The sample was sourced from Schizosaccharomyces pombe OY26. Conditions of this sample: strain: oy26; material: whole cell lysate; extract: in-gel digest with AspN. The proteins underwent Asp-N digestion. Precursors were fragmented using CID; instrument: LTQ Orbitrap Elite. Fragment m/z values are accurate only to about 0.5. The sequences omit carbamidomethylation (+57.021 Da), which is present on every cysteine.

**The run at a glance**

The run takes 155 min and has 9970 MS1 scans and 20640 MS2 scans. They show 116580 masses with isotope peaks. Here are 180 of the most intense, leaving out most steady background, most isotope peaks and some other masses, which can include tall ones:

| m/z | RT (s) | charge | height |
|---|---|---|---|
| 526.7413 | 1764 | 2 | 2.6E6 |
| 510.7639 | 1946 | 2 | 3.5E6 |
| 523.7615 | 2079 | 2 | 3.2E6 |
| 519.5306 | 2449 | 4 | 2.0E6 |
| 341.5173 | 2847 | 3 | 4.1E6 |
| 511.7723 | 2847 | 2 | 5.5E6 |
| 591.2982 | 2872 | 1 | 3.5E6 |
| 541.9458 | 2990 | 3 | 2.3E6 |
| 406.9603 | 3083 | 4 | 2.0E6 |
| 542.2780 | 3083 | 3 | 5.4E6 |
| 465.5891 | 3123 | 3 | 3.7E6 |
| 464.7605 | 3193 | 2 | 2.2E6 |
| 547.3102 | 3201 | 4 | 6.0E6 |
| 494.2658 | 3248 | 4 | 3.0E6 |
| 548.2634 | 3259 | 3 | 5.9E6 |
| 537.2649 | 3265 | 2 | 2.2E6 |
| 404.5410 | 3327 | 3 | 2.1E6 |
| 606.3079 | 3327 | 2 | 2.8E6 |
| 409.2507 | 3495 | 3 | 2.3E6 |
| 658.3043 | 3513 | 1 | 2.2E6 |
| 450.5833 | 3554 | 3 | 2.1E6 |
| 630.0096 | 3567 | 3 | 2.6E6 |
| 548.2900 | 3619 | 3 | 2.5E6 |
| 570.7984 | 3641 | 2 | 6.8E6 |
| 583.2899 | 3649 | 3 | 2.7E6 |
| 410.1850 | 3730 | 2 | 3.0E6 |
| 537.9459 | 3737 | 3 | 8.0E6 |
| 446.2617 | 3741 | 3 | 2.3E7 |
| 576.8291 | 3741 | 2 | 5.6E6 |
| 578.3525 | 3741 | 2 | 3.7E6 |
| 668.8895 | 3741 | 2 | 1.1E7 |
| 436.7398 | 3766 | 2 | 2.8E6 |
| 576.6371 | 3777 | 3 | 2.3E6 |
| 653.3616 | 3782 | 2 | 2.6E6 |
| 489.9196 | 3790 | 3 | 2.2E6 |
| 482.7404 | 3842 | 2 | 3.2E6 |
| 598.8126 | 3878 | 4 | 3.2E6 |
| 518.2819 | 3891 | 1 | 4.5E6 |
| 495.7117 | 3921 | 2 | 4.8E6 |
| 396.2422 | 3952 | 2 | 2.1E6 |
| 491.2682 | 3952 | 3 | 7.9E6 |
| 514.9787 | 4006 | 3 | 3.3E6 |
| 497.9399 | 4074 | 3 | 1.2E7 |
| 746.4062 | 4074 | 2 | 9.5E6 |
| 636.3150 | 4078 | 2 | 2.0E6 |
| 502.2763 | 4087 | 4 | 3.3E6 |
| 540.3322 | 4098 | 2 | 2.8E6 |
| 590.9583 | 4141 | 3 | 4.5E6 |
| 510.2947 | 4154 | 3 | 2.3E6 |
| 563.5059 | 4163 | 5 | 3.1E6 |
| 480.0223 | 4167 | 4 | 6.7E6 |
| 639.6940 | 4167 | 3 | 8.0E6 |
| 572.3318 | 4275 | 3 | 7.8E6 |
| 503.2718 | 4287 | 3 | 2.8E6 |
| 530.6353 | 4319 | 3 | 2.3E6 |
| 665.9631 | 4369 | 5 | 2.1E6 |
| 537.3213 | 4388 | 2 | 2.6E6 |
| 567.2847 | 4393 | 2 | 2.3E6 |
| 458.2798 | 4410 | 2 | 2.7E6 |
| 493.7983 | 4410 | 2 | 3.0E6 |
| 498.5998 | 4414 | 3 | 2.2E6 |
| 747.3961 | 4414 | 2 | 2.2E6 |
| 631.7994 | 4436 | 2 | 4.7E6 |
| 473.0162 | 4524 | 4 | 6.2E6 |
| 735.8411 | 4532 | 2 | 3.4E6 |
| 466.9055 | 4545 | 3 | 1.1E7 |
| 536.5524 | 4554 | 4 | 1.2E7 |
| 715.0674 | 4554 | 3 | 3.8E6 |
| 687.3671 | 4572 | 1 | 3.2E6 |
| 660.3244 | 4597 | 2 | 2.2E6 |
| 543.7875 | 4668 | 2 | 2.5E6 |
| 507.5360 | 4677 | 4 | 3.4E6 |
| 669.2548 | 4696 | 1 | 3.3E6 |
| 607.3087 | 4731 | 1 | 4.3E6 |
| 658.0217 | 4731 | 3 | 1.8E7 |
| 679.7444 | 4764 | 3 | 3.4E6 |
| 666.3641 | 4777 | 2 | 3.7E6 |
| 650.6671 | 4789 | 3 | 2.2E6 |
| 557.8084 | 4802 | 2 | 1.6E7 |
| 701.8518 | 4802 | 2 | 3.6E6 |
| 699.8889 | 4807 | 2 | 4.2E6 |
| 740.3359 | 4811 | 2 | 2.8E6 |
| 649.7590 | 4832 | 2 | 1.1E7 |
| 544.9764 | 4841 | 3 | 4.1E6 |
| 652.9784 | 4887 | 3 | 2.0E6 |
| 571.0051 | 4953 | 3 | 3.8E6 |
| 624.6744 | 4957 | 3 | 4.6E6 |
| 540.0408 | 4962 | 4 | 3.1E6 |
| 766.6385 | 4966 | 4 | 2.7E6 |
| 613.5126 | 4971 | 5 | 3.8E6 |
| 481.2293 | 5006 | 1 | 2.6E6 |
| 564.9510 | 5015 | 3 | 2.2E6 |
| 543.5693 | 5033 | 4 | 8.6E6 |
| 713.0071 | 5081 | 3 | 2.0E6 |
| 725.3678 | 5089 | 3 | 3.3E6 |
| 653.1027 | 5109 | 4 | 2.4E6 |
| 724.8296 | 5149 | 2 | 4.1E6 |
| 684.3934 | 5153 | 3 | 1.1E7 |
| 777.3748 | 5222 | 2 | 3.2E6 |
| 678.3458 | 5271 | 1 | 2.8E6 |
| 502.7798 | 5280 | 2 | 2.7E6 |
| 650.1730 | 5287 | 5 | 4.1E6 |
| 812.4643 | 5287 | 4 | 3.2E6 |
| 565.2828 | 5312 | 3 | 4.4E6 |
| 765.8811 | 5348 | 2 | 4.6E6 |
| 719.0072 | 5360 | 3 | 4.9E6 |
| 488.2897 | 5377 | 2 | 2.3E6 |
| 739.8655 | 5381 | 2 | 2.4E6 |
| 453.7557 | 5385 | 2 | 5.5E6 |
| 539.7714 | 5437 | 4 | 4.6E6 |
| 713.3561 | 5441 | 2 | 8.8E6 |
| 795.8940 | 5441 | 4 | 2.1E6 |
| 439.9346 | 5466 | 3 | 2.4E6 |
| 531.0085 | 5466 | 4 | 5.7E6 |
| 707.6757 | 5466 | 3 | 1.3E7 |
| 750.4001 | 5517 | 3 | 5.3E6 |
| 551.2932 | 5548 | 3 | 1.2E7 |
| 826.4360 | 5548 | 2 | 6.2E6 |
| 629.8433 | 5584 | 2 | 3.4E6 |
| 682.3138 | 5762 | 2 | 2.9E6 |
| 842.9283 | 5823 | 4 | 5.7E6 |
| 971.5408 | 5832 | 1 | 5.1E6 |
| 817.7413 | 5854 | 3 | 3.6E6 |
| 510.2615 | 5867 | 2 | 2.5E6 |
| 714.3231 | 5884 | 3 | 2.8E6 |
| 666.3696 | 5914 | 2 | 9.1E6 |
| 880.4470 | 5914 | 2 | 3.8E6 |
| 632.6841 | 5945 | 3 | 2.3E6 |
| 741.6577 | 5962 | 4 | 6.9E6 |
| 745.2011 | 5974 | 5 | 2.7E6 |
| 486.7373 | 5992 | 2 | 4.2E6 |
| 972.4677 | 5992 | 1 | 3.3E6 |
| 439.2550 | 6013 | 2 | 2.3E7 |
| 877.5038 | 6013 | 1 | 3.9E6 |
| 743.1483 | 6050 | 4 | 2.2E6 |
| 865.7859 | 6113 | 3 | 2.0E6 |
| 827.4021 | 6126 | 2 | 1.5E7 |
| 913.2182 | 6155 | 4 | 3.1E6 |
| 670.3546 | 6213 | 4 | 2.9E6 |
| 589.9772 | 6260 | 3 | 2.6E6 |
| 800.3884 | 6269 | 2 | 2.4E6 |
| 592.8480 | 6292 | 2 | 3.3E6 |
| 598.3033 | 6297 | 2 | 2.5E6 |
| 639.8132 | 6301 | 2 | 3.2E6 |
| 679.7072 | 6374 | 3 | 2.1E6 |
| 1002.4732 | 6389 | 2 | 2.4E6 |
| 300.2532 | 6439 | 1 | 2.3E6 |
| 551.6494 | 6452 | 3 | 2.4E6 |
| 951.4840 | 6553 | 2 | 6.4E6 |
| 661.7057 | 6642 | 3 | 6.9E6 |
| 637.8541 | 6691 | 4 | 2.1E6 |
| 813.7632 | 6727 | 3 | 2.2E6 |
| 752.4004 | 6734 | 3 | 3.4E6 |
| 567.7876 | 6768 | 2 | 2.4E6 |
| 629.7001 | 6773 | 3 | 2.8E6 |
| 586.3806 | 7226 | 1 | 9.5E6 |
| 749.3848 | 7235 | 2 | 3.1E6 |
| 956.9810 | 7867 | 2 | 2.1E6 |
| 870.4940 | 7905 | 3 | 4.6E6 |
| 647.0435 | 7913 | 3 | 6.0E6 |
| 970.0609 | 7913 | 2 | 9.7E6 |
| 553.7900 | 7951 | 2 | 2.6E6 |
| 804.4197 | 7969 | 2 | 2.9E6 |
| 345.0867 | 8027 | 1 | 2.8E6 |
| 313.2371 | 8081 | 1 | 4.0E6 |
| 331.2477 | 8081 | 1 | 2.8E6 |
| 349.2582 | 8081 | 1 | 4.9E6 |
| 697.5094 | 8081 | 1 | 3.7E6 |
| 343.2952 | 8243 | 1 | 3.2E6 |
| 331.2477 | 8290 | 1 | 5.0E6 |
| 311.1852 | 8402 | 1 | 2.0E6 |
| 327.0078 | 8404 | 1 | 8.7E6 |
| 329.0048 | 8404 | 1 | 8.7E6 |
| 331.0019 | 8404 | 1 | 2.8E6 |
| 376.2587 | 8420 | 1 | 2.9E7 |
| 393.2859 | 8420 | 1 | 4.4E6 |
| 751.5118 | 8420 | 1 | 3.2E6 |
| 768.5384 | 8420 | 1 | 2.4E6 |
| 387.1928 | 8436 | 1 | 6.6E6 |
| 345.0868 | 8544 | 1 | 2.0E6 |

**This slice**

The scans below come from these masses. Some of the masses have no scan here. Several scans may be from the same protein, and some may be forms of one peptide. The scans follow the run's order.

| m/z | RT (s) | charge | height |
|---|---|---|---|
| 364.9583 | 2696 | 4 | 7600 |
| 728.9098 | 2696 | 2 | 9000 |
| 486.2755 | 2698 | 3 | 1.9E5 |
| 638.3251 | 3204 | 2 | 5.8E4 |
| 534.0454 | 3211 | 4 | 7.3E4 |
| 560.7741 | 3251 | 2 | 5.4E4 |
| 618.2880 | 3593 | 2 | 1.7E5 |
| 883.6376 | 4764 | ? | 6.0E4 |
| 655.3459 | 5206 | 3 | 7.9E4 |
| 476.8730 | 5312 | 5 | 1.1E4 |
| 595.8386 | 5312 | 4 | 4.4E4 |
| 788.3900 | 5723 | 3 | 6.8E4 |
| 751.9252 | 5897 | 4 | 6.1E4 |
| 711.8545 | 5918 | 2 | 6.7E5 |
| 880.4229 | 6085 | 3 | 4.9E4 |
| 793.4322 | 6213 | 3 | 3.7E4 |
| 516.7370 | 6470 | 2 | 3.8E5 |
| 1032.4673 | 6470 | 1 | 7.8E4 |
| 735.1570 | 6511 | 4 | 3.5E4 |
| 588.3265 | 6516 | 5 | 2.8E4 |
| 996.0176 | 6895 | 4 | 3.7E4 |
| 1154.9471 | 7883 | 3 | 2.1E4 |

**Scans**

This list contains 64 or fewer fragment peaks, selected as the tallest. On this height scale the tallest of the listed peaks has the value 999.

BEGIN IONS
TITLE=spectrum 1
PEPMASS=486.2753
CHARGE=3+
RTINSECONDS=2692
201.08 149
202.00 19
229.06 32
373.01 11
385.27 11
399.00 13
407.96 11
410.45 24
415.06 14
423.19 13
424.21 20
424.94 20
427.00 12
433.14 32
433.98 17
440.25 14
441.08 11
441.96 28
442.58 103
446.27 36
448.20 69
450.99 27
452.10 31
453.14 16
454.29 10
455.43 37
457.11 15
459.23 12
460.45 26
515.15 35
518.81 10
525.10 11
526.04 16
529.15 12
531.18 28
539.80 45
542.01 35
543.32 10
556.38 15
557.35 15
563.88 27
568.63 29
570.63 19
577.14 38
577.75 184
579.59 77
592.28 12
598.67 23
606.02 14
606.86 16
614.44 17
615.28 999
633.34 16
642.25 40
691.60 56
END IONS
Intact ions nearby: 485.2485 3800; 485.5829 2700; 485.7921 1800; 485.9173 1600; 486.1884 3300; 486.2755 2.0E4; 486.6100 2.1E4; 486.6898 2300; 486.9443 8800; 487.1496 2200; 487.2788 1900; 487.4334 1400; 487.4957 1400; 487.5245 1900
Possible peptides:
* DIAESKRKPGLSVG (confidence 99%)
Identified fragments: a2 at 201.08, b2 at 229.06, b10++ at 542.01, y11++ at 579.59, y12++ at 615.28, b13++ at 691.60

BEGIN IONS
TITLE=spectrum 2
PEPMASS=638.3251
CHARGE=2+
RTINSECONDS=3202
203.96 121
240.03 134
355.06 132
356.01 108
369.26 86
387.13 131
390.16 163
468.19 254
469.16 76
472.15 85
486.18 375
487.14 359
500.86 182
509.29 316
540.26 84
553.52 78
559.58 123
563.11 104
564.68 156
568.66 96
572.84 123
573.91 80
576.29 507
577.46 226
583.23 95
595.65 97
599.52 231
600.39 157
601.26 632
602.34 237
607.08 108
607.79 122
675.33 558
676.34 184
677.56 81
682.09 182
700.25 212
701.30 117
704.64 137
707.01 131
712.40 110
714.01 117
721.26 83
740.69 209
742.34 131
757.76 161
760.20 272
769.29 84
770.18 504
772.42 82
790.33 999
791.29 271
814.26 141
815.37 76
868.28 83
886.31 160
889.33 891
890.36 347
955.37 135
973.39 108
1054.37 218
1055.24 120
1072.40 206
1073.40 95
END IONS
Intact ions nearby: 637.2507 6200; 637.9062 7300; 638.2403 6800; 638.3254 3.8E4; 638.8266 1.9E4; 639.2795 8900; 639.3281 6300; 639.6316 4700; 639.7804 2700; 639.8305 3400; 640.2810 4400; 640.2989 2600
Possible peptides:
* (ac)-SEKVDVGESVKG (confidence 99%)
Identified fragments: y2 at 203.96, b3 at 387.13, y4 at 390.16, b4-H2O at 468.19, b4 at 486.18, y10++ at 509.29, y6 at 576.29, y6 M+1 at 577.46, b5-H2O at 583.23, b5 at 601.26, b5 M+1 at 602.34, y7 at 675.33, y7 M+1 at 676.34, b6 at 700.25, b6 M+1 at 701.30, y8 at 790.33, y8 M+1 at 791.29, b8-H2O at 868.28, b8 at 886.31, y9 at 889.33, y9 M+1 at 890.36, b9-H2O at 955.37, b9 at 973.39, b10-H2O at 1054.37, b10-H2O M+1 at 1055.24, b10 at 1072.40, b10 M+1 at 1073.40

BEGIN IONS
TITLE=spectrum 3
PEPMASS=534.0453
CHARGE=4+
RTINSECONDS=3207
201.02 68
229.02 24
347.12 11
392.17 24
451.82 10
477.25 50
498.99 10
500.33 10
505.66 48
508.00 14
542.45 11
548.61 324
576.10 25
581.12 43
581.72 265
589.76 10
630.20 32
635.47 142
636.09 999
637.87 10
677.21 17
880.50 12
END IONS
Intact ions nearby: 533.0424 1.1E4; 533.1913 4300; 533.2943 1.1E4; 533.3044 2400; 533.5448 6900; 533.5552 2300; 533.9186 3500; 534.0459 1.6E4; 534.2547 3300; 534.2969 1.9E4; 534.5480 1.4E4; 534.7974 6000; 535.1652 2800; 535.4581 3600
Possible peptides:
* DLYVPRKCSATNRIIQAK (confidence 60%)
Identified fragments: b2 at 229.02, b3 at 392.17, y14+++ at 548.61, y15+++ at 581.72, y16+++ at 636.09

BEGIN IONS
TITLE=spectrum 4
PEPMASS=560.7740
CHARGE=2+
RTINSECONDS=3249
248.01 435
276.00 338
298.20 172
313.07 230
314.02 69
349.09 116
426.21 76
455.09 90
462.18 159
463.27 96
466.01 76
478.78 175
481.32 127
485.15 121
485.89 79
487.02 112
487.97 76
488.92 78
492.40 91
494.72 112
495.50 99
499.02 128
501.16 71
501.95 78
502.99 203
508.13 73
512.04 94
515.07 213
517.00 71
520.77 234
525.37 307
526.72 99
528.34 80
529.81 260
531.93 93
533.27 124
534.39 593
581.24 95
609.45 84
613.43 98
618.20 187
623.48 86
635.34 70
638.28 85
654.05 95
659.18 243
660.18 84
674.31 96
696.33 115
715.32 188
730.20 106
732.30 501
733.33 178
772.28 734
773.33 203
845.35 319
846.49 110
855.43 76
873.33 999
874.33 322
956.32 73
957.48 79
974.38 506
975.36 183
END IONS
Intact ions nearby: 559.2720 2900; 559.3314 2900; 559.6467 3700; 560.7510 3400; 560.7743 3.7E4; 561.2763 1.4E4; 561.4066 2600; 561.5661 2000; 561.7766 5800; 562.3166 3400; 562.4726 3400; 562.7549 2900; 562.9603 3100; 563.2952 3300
Possible peptides:
* DCINRLTTQ (confidence 99%)
Identified fragments: y2 or a2 at 248.01, b2 at 276.00, y3 at 349.09, y4 at 462.18, b4-H2O at 485.15, y5 at 618.20, b5 at 659.18, b5 M+1 at 660.18, y6-NH3 at 715.32, y6 at 732.30, y6 M+1 at 733.33, b6 at 772.28, b6 M+1 at 773.33, y7 at 845.35, y7 M+1 at 846.49, b7-H2O at 855.43, b7 at 873.33, b7 M+1 at 874.33, b8-H2O at 956.32, b8-NH3 at 957.48, b8 at 974.38, b8 M+1 at 975.36

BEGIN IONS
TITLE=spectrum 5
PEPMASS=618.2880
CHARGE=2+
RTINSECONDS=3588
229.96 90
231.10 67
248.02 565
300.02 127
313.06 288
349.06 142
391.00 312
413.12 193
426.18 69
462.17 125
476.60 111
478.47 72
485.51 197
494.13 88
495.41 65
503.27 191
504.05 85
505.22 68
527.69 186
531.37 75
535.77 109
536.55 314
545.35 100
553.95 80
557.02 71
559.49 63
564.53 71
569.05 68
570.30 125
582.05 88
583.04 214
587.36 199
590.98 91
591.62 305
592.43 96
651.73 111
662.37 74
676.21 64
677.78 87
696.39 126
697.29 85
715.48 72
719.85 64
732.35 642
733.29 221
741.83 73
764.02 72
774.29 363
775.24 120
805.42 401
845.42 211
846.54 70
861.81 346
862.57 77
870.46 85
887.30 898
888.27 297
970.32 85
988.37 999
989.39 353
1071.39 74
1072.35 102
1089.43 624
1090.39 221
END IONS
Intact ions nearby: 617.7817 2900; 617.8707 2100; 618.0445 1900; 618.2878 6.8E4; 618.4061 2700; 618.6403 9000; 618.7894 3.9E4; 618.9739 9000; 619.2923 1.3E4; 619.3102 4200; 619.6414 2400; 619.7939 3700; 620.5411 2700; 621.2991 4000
Relative to scan 4, the neutral mass is about 115.03 Da heavier. The peaks in common include that scan's y3, y4, y6 and y7. Moved by the same mass: scan 4's b2 to 391.00 (b3 here), b5 to 774.29 (b6 here), b6 to 887.30 (b7 here), b7 to 988.37 (b8 here), b8 to 1089.43 (b9 here).
Possible peptides:
* DDCINRLTTQ (confidence 99%)
Identified fragments: y2-H2O at 229.96, y2 at 248.02, y3 at 349.06, b3 at 391.00, y4 at 462.17, y8++ at 503.27, b4 at 504.05, b9++ at 545.35, y6 at 732.35, y6 M+1 at 733.29, b6 at 774.29, b6 M+1 at 775.24, y7 at 845.42, y7 M+1 at 846.54, b7 at 887.30, b7 M+1 at 888.27, b8-H2O at 970.32, b8 at 988.37, b8 M+1 at 989.39, b9-H2O at 1071.39, b9-NH3 at 1072.35, b9 at 1089.43, b9 M+1 at 1090.39

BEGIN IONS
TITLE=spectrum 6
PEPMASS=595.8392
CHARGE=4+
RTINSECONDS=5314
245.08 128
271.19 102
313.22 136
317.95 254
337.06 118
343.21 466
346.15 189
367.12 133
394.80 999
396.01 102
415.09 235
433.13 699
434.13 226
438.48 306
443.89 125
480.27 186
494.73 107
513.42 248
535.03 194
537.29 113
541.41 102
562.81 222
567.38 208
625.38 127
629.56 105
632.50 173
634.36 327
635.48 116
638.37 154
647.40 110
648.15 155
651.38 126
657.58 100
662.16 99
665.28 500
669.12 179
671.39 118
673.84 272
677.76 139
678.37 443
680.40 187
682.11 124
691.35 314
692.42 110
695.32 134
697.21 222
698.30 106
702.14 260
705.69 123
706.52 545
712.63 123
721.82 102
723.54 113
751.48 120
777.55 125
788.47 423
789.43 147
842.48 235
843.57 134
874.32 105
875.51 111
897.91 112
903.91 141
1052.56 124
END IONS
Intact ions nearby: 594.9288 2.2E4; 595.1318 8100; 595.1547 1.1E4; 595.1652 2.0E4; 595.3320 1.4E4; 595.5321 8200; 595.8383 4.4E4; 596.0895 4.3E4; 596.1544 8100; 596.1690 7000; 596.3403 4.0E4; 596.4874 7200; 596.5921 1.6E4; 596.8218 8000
Possible peptides:
* DELEKLNPLKLVLSPGPGHPAR (confidence 99%)
Identified fragments: b2 at 245.08, y3 at 343.21, y8++ at 394.80, y9++ at 438.48, y4 at 480.27, y10++ at 494.73, y5 at 537.29, y6 at 634.36, y6 M+1 at 635.48, b11++ at 647.40, y13++ at 665.28, y7 at 691.35, y7 M+1 at 692.42, b12++ at 697.21, y8 at 788.47, y8 M+1 at 789.43, b7 at 842.48, b7 M+1 at 843.57, y9 at 875.51, b9 at 1052.56

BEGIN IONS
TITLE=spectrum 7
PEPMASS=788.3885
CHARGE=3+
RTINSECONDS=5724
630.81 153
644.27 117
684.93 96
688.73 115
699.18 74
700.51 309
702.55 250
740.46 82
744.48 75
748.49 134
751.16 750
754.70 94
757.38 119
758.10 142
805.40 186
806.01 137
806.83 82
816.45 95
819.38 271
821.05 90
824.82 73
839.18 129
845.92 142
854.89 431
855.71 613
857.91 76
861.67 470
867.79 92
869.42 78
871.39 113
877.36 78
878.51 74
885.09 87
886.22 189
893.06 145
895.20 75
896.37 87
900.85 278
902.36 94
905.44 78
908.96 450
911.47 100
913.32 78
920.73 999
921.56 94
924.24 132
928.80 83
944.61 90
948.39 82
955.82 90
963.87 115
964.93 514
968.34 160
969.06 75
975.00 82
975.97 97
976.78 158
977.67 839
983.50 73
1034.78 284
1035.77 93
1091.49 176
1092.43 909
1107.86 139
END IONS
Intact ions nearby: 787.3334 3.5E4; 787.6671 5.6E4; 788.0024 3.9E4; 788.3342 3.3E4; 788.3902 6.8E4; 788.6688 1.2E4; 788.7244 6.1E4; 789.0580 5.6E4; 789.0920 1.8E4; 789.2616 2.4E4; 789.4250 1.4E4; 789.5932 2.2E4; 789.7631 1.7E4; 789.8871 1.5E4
Possible peptides:
* DASENAVKEVAERPIVMIDNY (confidence 99%)
Identified fragments: b13++ at 700.51, b15++ at 805.40, y14++ at 839.18, b16++ at 854.89, b17++ at 920.73, y16++ at 924.24, b19++ at 1034.78, b20++ at 1091.49

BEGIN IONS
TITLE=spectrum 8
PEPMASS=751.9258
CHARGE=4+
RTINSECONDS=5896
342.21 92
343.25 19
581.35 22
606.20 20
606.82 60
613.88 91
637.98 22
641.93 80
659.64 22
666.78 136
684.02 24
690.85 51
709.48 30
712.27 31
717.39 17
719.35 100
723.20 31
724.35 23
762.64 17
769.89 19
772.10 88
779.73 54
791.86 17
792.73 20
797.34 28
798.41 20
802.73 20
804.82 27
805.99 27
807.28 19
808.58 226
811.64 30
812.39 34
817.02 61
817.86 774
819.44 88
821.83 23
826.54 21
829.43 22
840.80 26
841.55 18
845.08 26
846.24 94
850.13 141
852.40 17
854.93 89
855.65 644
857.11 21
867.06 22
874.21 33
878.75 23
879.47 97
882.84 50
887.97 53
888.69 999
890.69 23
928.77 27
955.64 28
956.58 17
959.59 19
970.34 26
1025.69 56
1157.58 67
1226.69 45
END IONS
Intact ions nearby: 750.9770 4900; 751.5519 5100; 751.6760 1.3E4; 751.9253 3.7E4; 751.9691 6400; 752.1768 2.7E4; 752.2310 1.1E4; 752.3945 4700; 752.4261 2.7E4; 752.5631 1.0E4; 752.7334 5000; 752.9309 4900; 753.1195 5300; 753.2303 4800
Possible peptides:
* DRPVIKVFPLNSSEISRPNYHIVPLI isolated at M+1 (confidence 98%)
Identified fragments: y3 at 342.21, b5 at 581.35, y16+++ at 613.88, b6 at 709.48, b20+++ at 772.10, b7 at 808.58, b21+++ at 817.86, y14++ at 819.44, y22+++ at 846.24, y23+++ at 879.47, b8 at 955.64, b8 M+1 at 956.58, b17++ at 970.34

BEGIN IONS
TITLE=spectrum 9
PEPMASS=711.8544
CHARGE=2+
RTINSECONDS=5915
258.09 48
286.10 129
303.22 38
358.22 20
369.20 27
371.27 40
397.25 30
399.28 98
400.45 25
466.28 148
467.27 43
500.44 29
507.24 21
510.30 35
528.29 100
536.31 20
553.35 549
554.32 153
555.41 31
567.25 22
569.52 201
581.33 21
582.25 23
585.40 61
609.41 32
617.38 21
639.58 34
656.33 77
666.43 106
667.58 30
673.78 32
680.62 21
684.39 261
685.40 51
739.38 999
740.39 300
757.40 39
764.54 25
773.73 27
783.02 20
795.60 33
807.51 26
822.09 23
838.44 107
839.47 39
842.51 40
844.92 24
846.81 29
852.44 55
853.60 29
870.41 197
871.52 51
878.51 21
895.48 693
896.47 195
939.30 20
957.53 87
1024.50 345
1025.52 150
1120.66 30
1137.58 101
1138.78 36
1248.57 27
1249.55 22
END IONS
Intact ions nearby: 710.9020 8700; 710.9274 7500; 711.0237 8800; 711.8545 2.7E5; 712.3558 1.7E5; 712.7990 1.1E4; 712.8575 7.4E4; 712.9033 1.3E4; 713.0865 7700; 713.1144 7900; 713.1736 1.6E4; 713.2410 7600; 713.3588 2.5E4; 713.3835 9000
Possible peptides:
* DGLLEGVWSYQR (confidence 99%)
Identified fragments: a3 at 258.09, b3 at 286.10, y2 at 303.22, a4 at 371.27, b4 at 399.28, b4 M+1 at 400.45, y3 at 466.28, y3 M+1 at 467.27, b5-H2O at 510.30, b5 at 528.29, y4-NH3 at 536.31, y4 at 553.35, y4 M+1 at 554.32, b6-H2O at 567.25, y9++ at 569.52, b6 at 585.40, b7-H2O at 666.43, b7-H2O M+1 at 667.58, b7 at 684.39, b7 M+1 at 685.40, y5 at 739.38, y5 M+1 at 740.39, y6 at 838.44, y6 M+1 at 839.47, a8 at 842.51, b8-H2O at 852.44, b8-H2O M+1 at 853.60, b8 at 870.41, b8 M+1 at 871.52, y7-NH3 at 878.51, y7 at 895.48, y7 M+1 at 896.47, b9 at 957.53, y8 at 1024.50, y8 M+1 at 1025.52, y9 at 1137.58, y9 M+1 at 1138.78, b11 at 1248.57, b11 M+1 at 1249.55

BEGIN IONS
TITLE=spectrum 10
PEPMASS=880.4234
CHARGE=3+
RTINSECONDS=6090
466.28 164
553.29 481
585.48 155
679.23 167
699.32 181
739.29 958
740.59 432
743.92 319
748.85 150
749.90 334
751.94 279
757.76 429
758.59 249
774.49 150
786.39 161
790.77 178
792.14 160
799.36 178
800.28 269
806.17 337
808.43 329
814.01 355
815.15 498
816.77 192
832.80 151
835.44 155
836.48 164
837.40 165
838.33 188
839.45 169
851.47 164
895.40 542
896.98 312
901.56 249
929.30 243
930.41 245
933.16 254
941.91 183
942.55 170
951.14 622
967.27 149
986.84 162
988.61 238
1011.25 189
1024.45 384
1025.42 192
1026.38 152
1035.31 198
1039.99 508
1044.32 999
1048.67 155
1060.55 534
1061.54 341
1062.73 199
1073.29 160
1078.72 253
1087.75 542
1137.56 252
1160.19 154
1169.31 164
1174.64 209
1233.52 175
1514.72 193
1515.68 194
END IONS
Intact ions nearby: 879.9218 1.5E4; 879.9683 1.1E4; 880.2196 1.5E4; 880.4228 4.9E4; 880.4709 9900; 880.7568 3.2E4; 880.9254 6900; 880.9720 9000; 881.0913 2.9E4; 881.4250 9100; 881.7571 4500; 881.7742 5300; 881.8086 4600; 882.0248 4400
Compared with scan 9, the neutral mass is about 1216.55 Da heavier. Recurring here: that scan's y3, y4, y5, y6, y7, y8 and y9.
Possible peptides:
* DDCINRLTTQDGLLEGVWSYQR (confidence 99%)
Identified fragments: y3 at 466.28, y4 at 553.29, y5 at 739.29, b13++ at 751.94, b14-H2O++ at 799.36, b14++ at 808.43, y6 at 838.33, y7 at 895.40, b16++ at 901.56, b17-H2O++ at 941.91, b17++ at 951.14, y8 at 1024.45, y8 M+1 at 1025.42, b18++ at 1044.32, b19-H2O++ at 1078.72, b19++ at 1087.75, y9 at 1137.56, b20-H2O++ at 1160.19, b20++ at 1169.31, b21++ or y10-NH3 at 1233.52

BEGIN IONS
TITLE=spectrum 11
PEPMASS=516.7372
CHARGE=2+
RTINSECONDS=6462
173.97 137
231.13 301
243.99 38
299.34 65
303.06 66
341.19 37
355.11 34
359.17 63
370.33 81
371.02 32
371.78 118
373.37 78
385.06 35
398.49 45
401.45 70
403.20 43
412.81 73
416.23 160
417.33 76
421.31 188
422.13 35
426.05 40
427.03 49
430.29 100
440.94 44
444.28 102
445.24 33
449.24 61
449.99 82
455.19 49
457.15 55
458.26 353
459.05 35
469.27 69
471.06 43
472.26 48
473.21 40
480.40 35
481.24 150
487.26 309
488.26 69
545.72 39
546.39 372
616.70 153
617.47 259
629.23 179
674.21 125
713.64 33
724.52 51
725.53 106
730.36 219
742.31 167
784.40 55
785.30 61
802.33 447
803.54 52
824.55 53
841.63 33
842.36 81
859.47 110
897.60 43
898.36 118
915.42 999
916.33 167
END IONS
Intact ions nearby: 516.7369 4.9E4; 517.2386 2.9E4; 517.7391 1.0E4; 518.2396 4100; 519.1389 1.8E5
Possible peptides:
* (ac)-MENEAGQLV (confidence 99%)
Identified fragments: b1 at 173.97, y2 at 231.13, b2 at 303.06, y3-H2O at 341.19, y3 at 359.17, y4 at 416.23, y5-H2O at 469.27, y5 at 487.26, y5 M+1 at 488.26, b4 at 546.39, b6 at 674.21, y7 at 730.36, b7-H2O at 784.40, b7-NH3 at 785.30, b7 at 802.33, y8-NH3 at 842.36, y8 at 859.47, b8-NH3 at 898.36, b8 at 915.42, b8 M+1 at 916.33

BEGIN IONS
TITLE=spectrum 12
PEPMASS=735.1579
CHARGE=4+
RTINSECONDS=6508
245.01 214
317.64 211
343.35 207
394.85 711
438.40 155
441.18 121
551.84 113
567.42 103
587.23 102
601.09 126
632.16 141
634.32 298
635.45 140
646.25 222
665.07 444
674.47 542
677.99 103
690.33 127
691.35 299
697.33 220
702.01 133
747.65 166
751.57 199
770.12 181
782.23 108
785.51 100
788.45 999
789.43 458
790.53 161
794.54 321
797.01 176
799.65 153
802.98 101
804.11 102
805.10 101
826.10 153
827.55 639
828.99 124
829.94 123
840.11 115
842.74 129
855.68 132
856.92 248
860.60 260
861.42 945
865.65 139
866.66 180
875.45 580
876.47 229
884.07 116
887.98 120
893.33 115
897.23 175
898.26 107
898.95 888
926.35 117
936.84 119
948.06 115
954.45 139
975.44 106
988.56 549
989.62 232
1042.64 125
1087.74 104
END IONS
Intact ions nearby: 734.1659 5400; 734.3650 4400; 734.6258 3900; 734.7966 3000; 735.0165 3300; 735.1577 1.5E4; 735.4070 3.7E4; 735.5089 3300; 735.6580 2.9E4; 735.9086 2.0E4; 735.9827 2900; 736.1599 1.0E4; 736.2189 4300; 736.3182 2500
Against scan 6, the neutral mass is about 557.27 Da heavier. The peaks in common include that scan's y3, y6, y7, y8, y8++, y9, y9++ and y13++. Moved by the same mass, divided by the ion's charge: scan 6's b11++ to 926.35 (b16++ here).
Possible peptides:
* DEITVDELEKLNPLKLVLSPGPGHPAR (confidence 99%)
Identified fragments: b2 at 245.01, y6++ at 317.64, y3 at 343.35, y8++ at 394.85, y9++ at 438.40, b4-H2O at 441.18, y12++ at 601.09, y6 at 634.32, y6 M+1 at 635.45, y13++ at 665.07, y7 at 691.35, y15++ at 770.12, y8 at 788.45, y8 M+1 at 789.43, y22+++ at 794.54, y9 at 875.45, y9 M+1 at 876.47, b16++ at 926.35, y18++ at 948.06, y10 at 988.56, y10 M+1 at 989.62, y11 at 1087.74

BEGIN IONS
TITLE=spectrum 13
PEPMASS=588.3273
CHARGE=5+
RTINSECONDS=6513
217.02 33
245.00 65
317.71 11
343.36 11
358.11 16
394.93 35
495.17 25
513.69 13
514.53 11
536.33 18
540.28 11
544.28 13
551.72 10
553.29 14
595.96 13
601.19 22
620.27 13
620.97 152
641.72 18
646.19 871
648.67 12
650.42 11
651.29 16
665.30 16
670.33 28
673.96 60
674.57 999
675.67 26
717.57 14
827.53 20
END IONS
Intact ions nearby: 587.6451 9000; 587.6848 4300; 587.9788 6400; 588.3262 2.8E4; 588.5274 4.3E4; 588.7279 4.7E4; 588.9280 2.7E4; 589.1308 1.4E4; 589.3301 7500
The same neutral mass as scan 12, at another charge and at about the same time. Recurring here: that scan's b2, y8++ and y12++.
Possible peptides:
* DEITVDELEKLNPLKLVLSPGPGHPAR (confidence 99%)
Identified fragments: a2 at 217.02, b2 at 245.00, y8++ at 394.93, y12++ at 601.19

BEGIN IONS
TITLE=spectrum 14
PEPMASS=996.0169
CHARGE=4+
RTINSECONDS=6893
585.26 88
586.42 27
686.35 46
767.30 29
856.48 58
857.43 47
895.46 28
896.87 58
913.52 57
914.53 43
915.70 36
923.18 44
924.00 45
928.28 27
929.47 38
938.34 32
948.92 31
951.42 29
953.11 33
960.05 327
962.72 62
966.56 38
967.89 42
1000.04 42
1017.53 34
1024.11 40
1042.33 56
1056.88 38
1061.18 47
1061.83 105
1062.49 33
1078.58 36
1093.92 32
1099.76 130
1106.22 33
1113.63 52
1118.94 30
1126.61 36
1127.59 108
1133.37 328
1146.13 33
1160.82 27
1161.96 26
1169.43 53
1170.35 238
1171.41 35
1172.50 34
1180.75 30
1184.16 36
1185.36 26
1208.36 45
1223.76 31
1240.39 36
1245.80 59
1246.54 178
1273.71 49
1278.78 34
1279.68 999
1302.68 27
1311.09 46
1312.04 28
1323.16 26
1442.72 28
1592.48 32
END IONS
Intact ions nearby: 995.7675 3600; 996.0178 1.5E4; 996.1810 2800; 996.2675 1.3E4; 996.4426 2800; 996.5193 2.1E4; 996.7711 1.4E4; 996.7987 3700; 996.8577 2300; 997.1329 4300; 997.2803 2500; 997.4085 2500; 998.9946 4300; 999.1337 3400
Possible peptides:
* DAYVGGESGGLGKKVDWEAASFIPVSYVLAGGLTPKNVQ isolated at M+1 (confidence 90%)
Identified fragments: y5 at 585.26, y5 M+1 at 586.42, y6 at 686.35, y8 at 856.48, y9-H2O at 895.46, y9 at 913.52, y9 M+1 at 914.53, b19++ at 960.05, y10-H2O at 966.56, b26++ at 1311.09

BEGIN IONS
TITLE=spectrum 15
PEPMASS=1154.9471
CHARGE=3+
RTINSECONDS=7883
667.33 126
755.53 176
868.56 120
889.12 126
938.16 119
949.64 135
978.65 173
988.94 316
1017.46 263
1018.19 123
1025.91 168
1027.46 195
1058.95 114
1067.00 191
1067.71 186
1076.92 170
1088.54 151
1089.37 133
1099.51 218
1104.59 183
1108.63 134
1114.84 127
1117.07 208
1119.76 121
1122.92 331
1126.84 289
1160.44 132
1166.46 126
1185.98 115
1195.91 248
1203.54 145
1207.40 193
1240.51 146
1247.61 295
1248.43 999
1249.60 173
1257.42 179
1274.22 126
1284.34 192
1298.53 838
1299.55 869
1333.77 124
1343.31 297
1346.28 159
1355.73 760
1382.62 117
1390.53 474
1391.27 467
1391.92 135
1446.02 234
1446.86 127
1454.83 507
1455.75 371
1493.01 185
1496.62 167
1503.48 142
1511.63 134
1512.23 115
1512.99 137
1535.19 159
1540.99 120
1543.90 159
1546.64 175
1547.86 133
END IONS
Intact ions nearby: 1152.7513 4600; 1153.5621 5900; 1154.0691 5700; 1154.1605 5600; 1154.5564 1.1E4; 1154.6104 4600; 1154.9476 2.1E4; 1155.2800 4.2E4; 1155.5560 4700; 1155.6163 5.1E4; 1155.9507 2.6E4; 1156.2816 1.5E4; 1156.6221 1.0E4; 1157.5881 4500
Possible peptides:
* DANAAIQALTYAQVGASVISVLTEPKWFKGSLN (confidence 90%)
Identified fragments: b7-NH3 at 667.33, b8 at 755.53, b9 at 868.56, y18++ at 988.94, y22++ at 1166.46, b12 at 1203.54, y23++ at 1247.61, y24++ at 1298.53, y26++ at 1390.53, y29++ at 1546.64

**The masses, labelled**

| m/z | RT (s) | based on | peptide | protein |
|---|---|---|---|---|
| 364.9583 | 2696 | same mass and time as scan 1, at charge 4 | DIAESKRKPGLSVG | trp1 |
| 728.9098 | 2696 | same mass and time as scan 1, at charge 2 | DIAESKRKPGLSVG | trp1 |
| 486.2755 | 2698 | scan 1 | DIAESKRKPGLSVG | trp1 |
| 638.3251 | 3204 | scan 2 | (ac)-SEKVDVGESVKG | trp1 |
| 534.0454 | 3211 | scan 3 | DLYVPRKCSATNRIIQAK (uncertain) | rps21, if the peptide is right |
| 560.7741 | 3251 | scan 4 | DCINRLTTQ | rps21 |
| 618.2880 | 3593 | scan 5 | DDCINRLTTQ | rps21 |
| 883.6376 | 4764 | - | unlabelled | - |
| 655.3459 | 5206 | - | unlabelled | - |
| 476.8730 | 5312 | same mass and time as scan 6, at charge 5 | DELEKLNPLKLVLSPGPGHPAR | trp1 |
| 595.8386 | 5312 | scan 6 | DELEKLNPLKLVLSPGPGHPAR | trp1 |
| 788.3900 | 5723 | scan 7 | DASENAVKEVAERPIVMIDNY | trp1 |
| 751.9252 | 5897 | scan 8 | DRPVIKVFPLNSSEISRPNYHIVPLI isolated at M+1 | trp1 |
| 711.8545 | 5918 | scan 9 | DGLLEGVWSYQR | rps21 |
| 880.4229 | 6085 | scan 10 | DDCINRLTTQDGLLEGVWSYQR | rps21 |
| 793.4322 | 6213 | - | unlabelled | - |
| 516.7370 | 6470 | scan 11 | (ac)-MENEAGQLV | rps21 |
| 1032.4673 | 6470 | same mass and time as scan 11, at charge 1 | (ac)-MENEAGQLV | rps21 |
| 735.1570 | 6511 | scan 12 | DEITVDELEKLNPLKLVLSPGPGHPAR | trp1 |
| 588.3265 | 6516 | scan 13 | DEITVDELEKLNPLKLVLSPGPGHPAR | trp1 |
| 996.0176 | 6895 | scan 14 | DAYVGGESGGLGKKVDWEAASFIPVSYVLAGGLTPKNVQ isolated at M+1 | trp1 |
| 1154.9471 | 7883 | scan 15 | DANAAIQALTYAQVGASVISVLTEPKWFKGSLN | trp1 |

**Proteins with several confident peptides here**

- Scans 1, 2, 6, 7, 8, 12, 13, 14 and 15: 8 peptides of Multifunctional tryptophan biosynthesis protein (trp1, Q92370). These scans cover residues 2-34, 60-86, 268-281, 326-358 and 657-721 of its 759 residues.
- Scans 4, 5, 9, 10 and 11: 5 peptides of Small ribosomal subunit protein eS21 (rps21, P05764). These scans cover residues 1-9 and 66-87 of its 87 residues. Scan 3 may belong here too.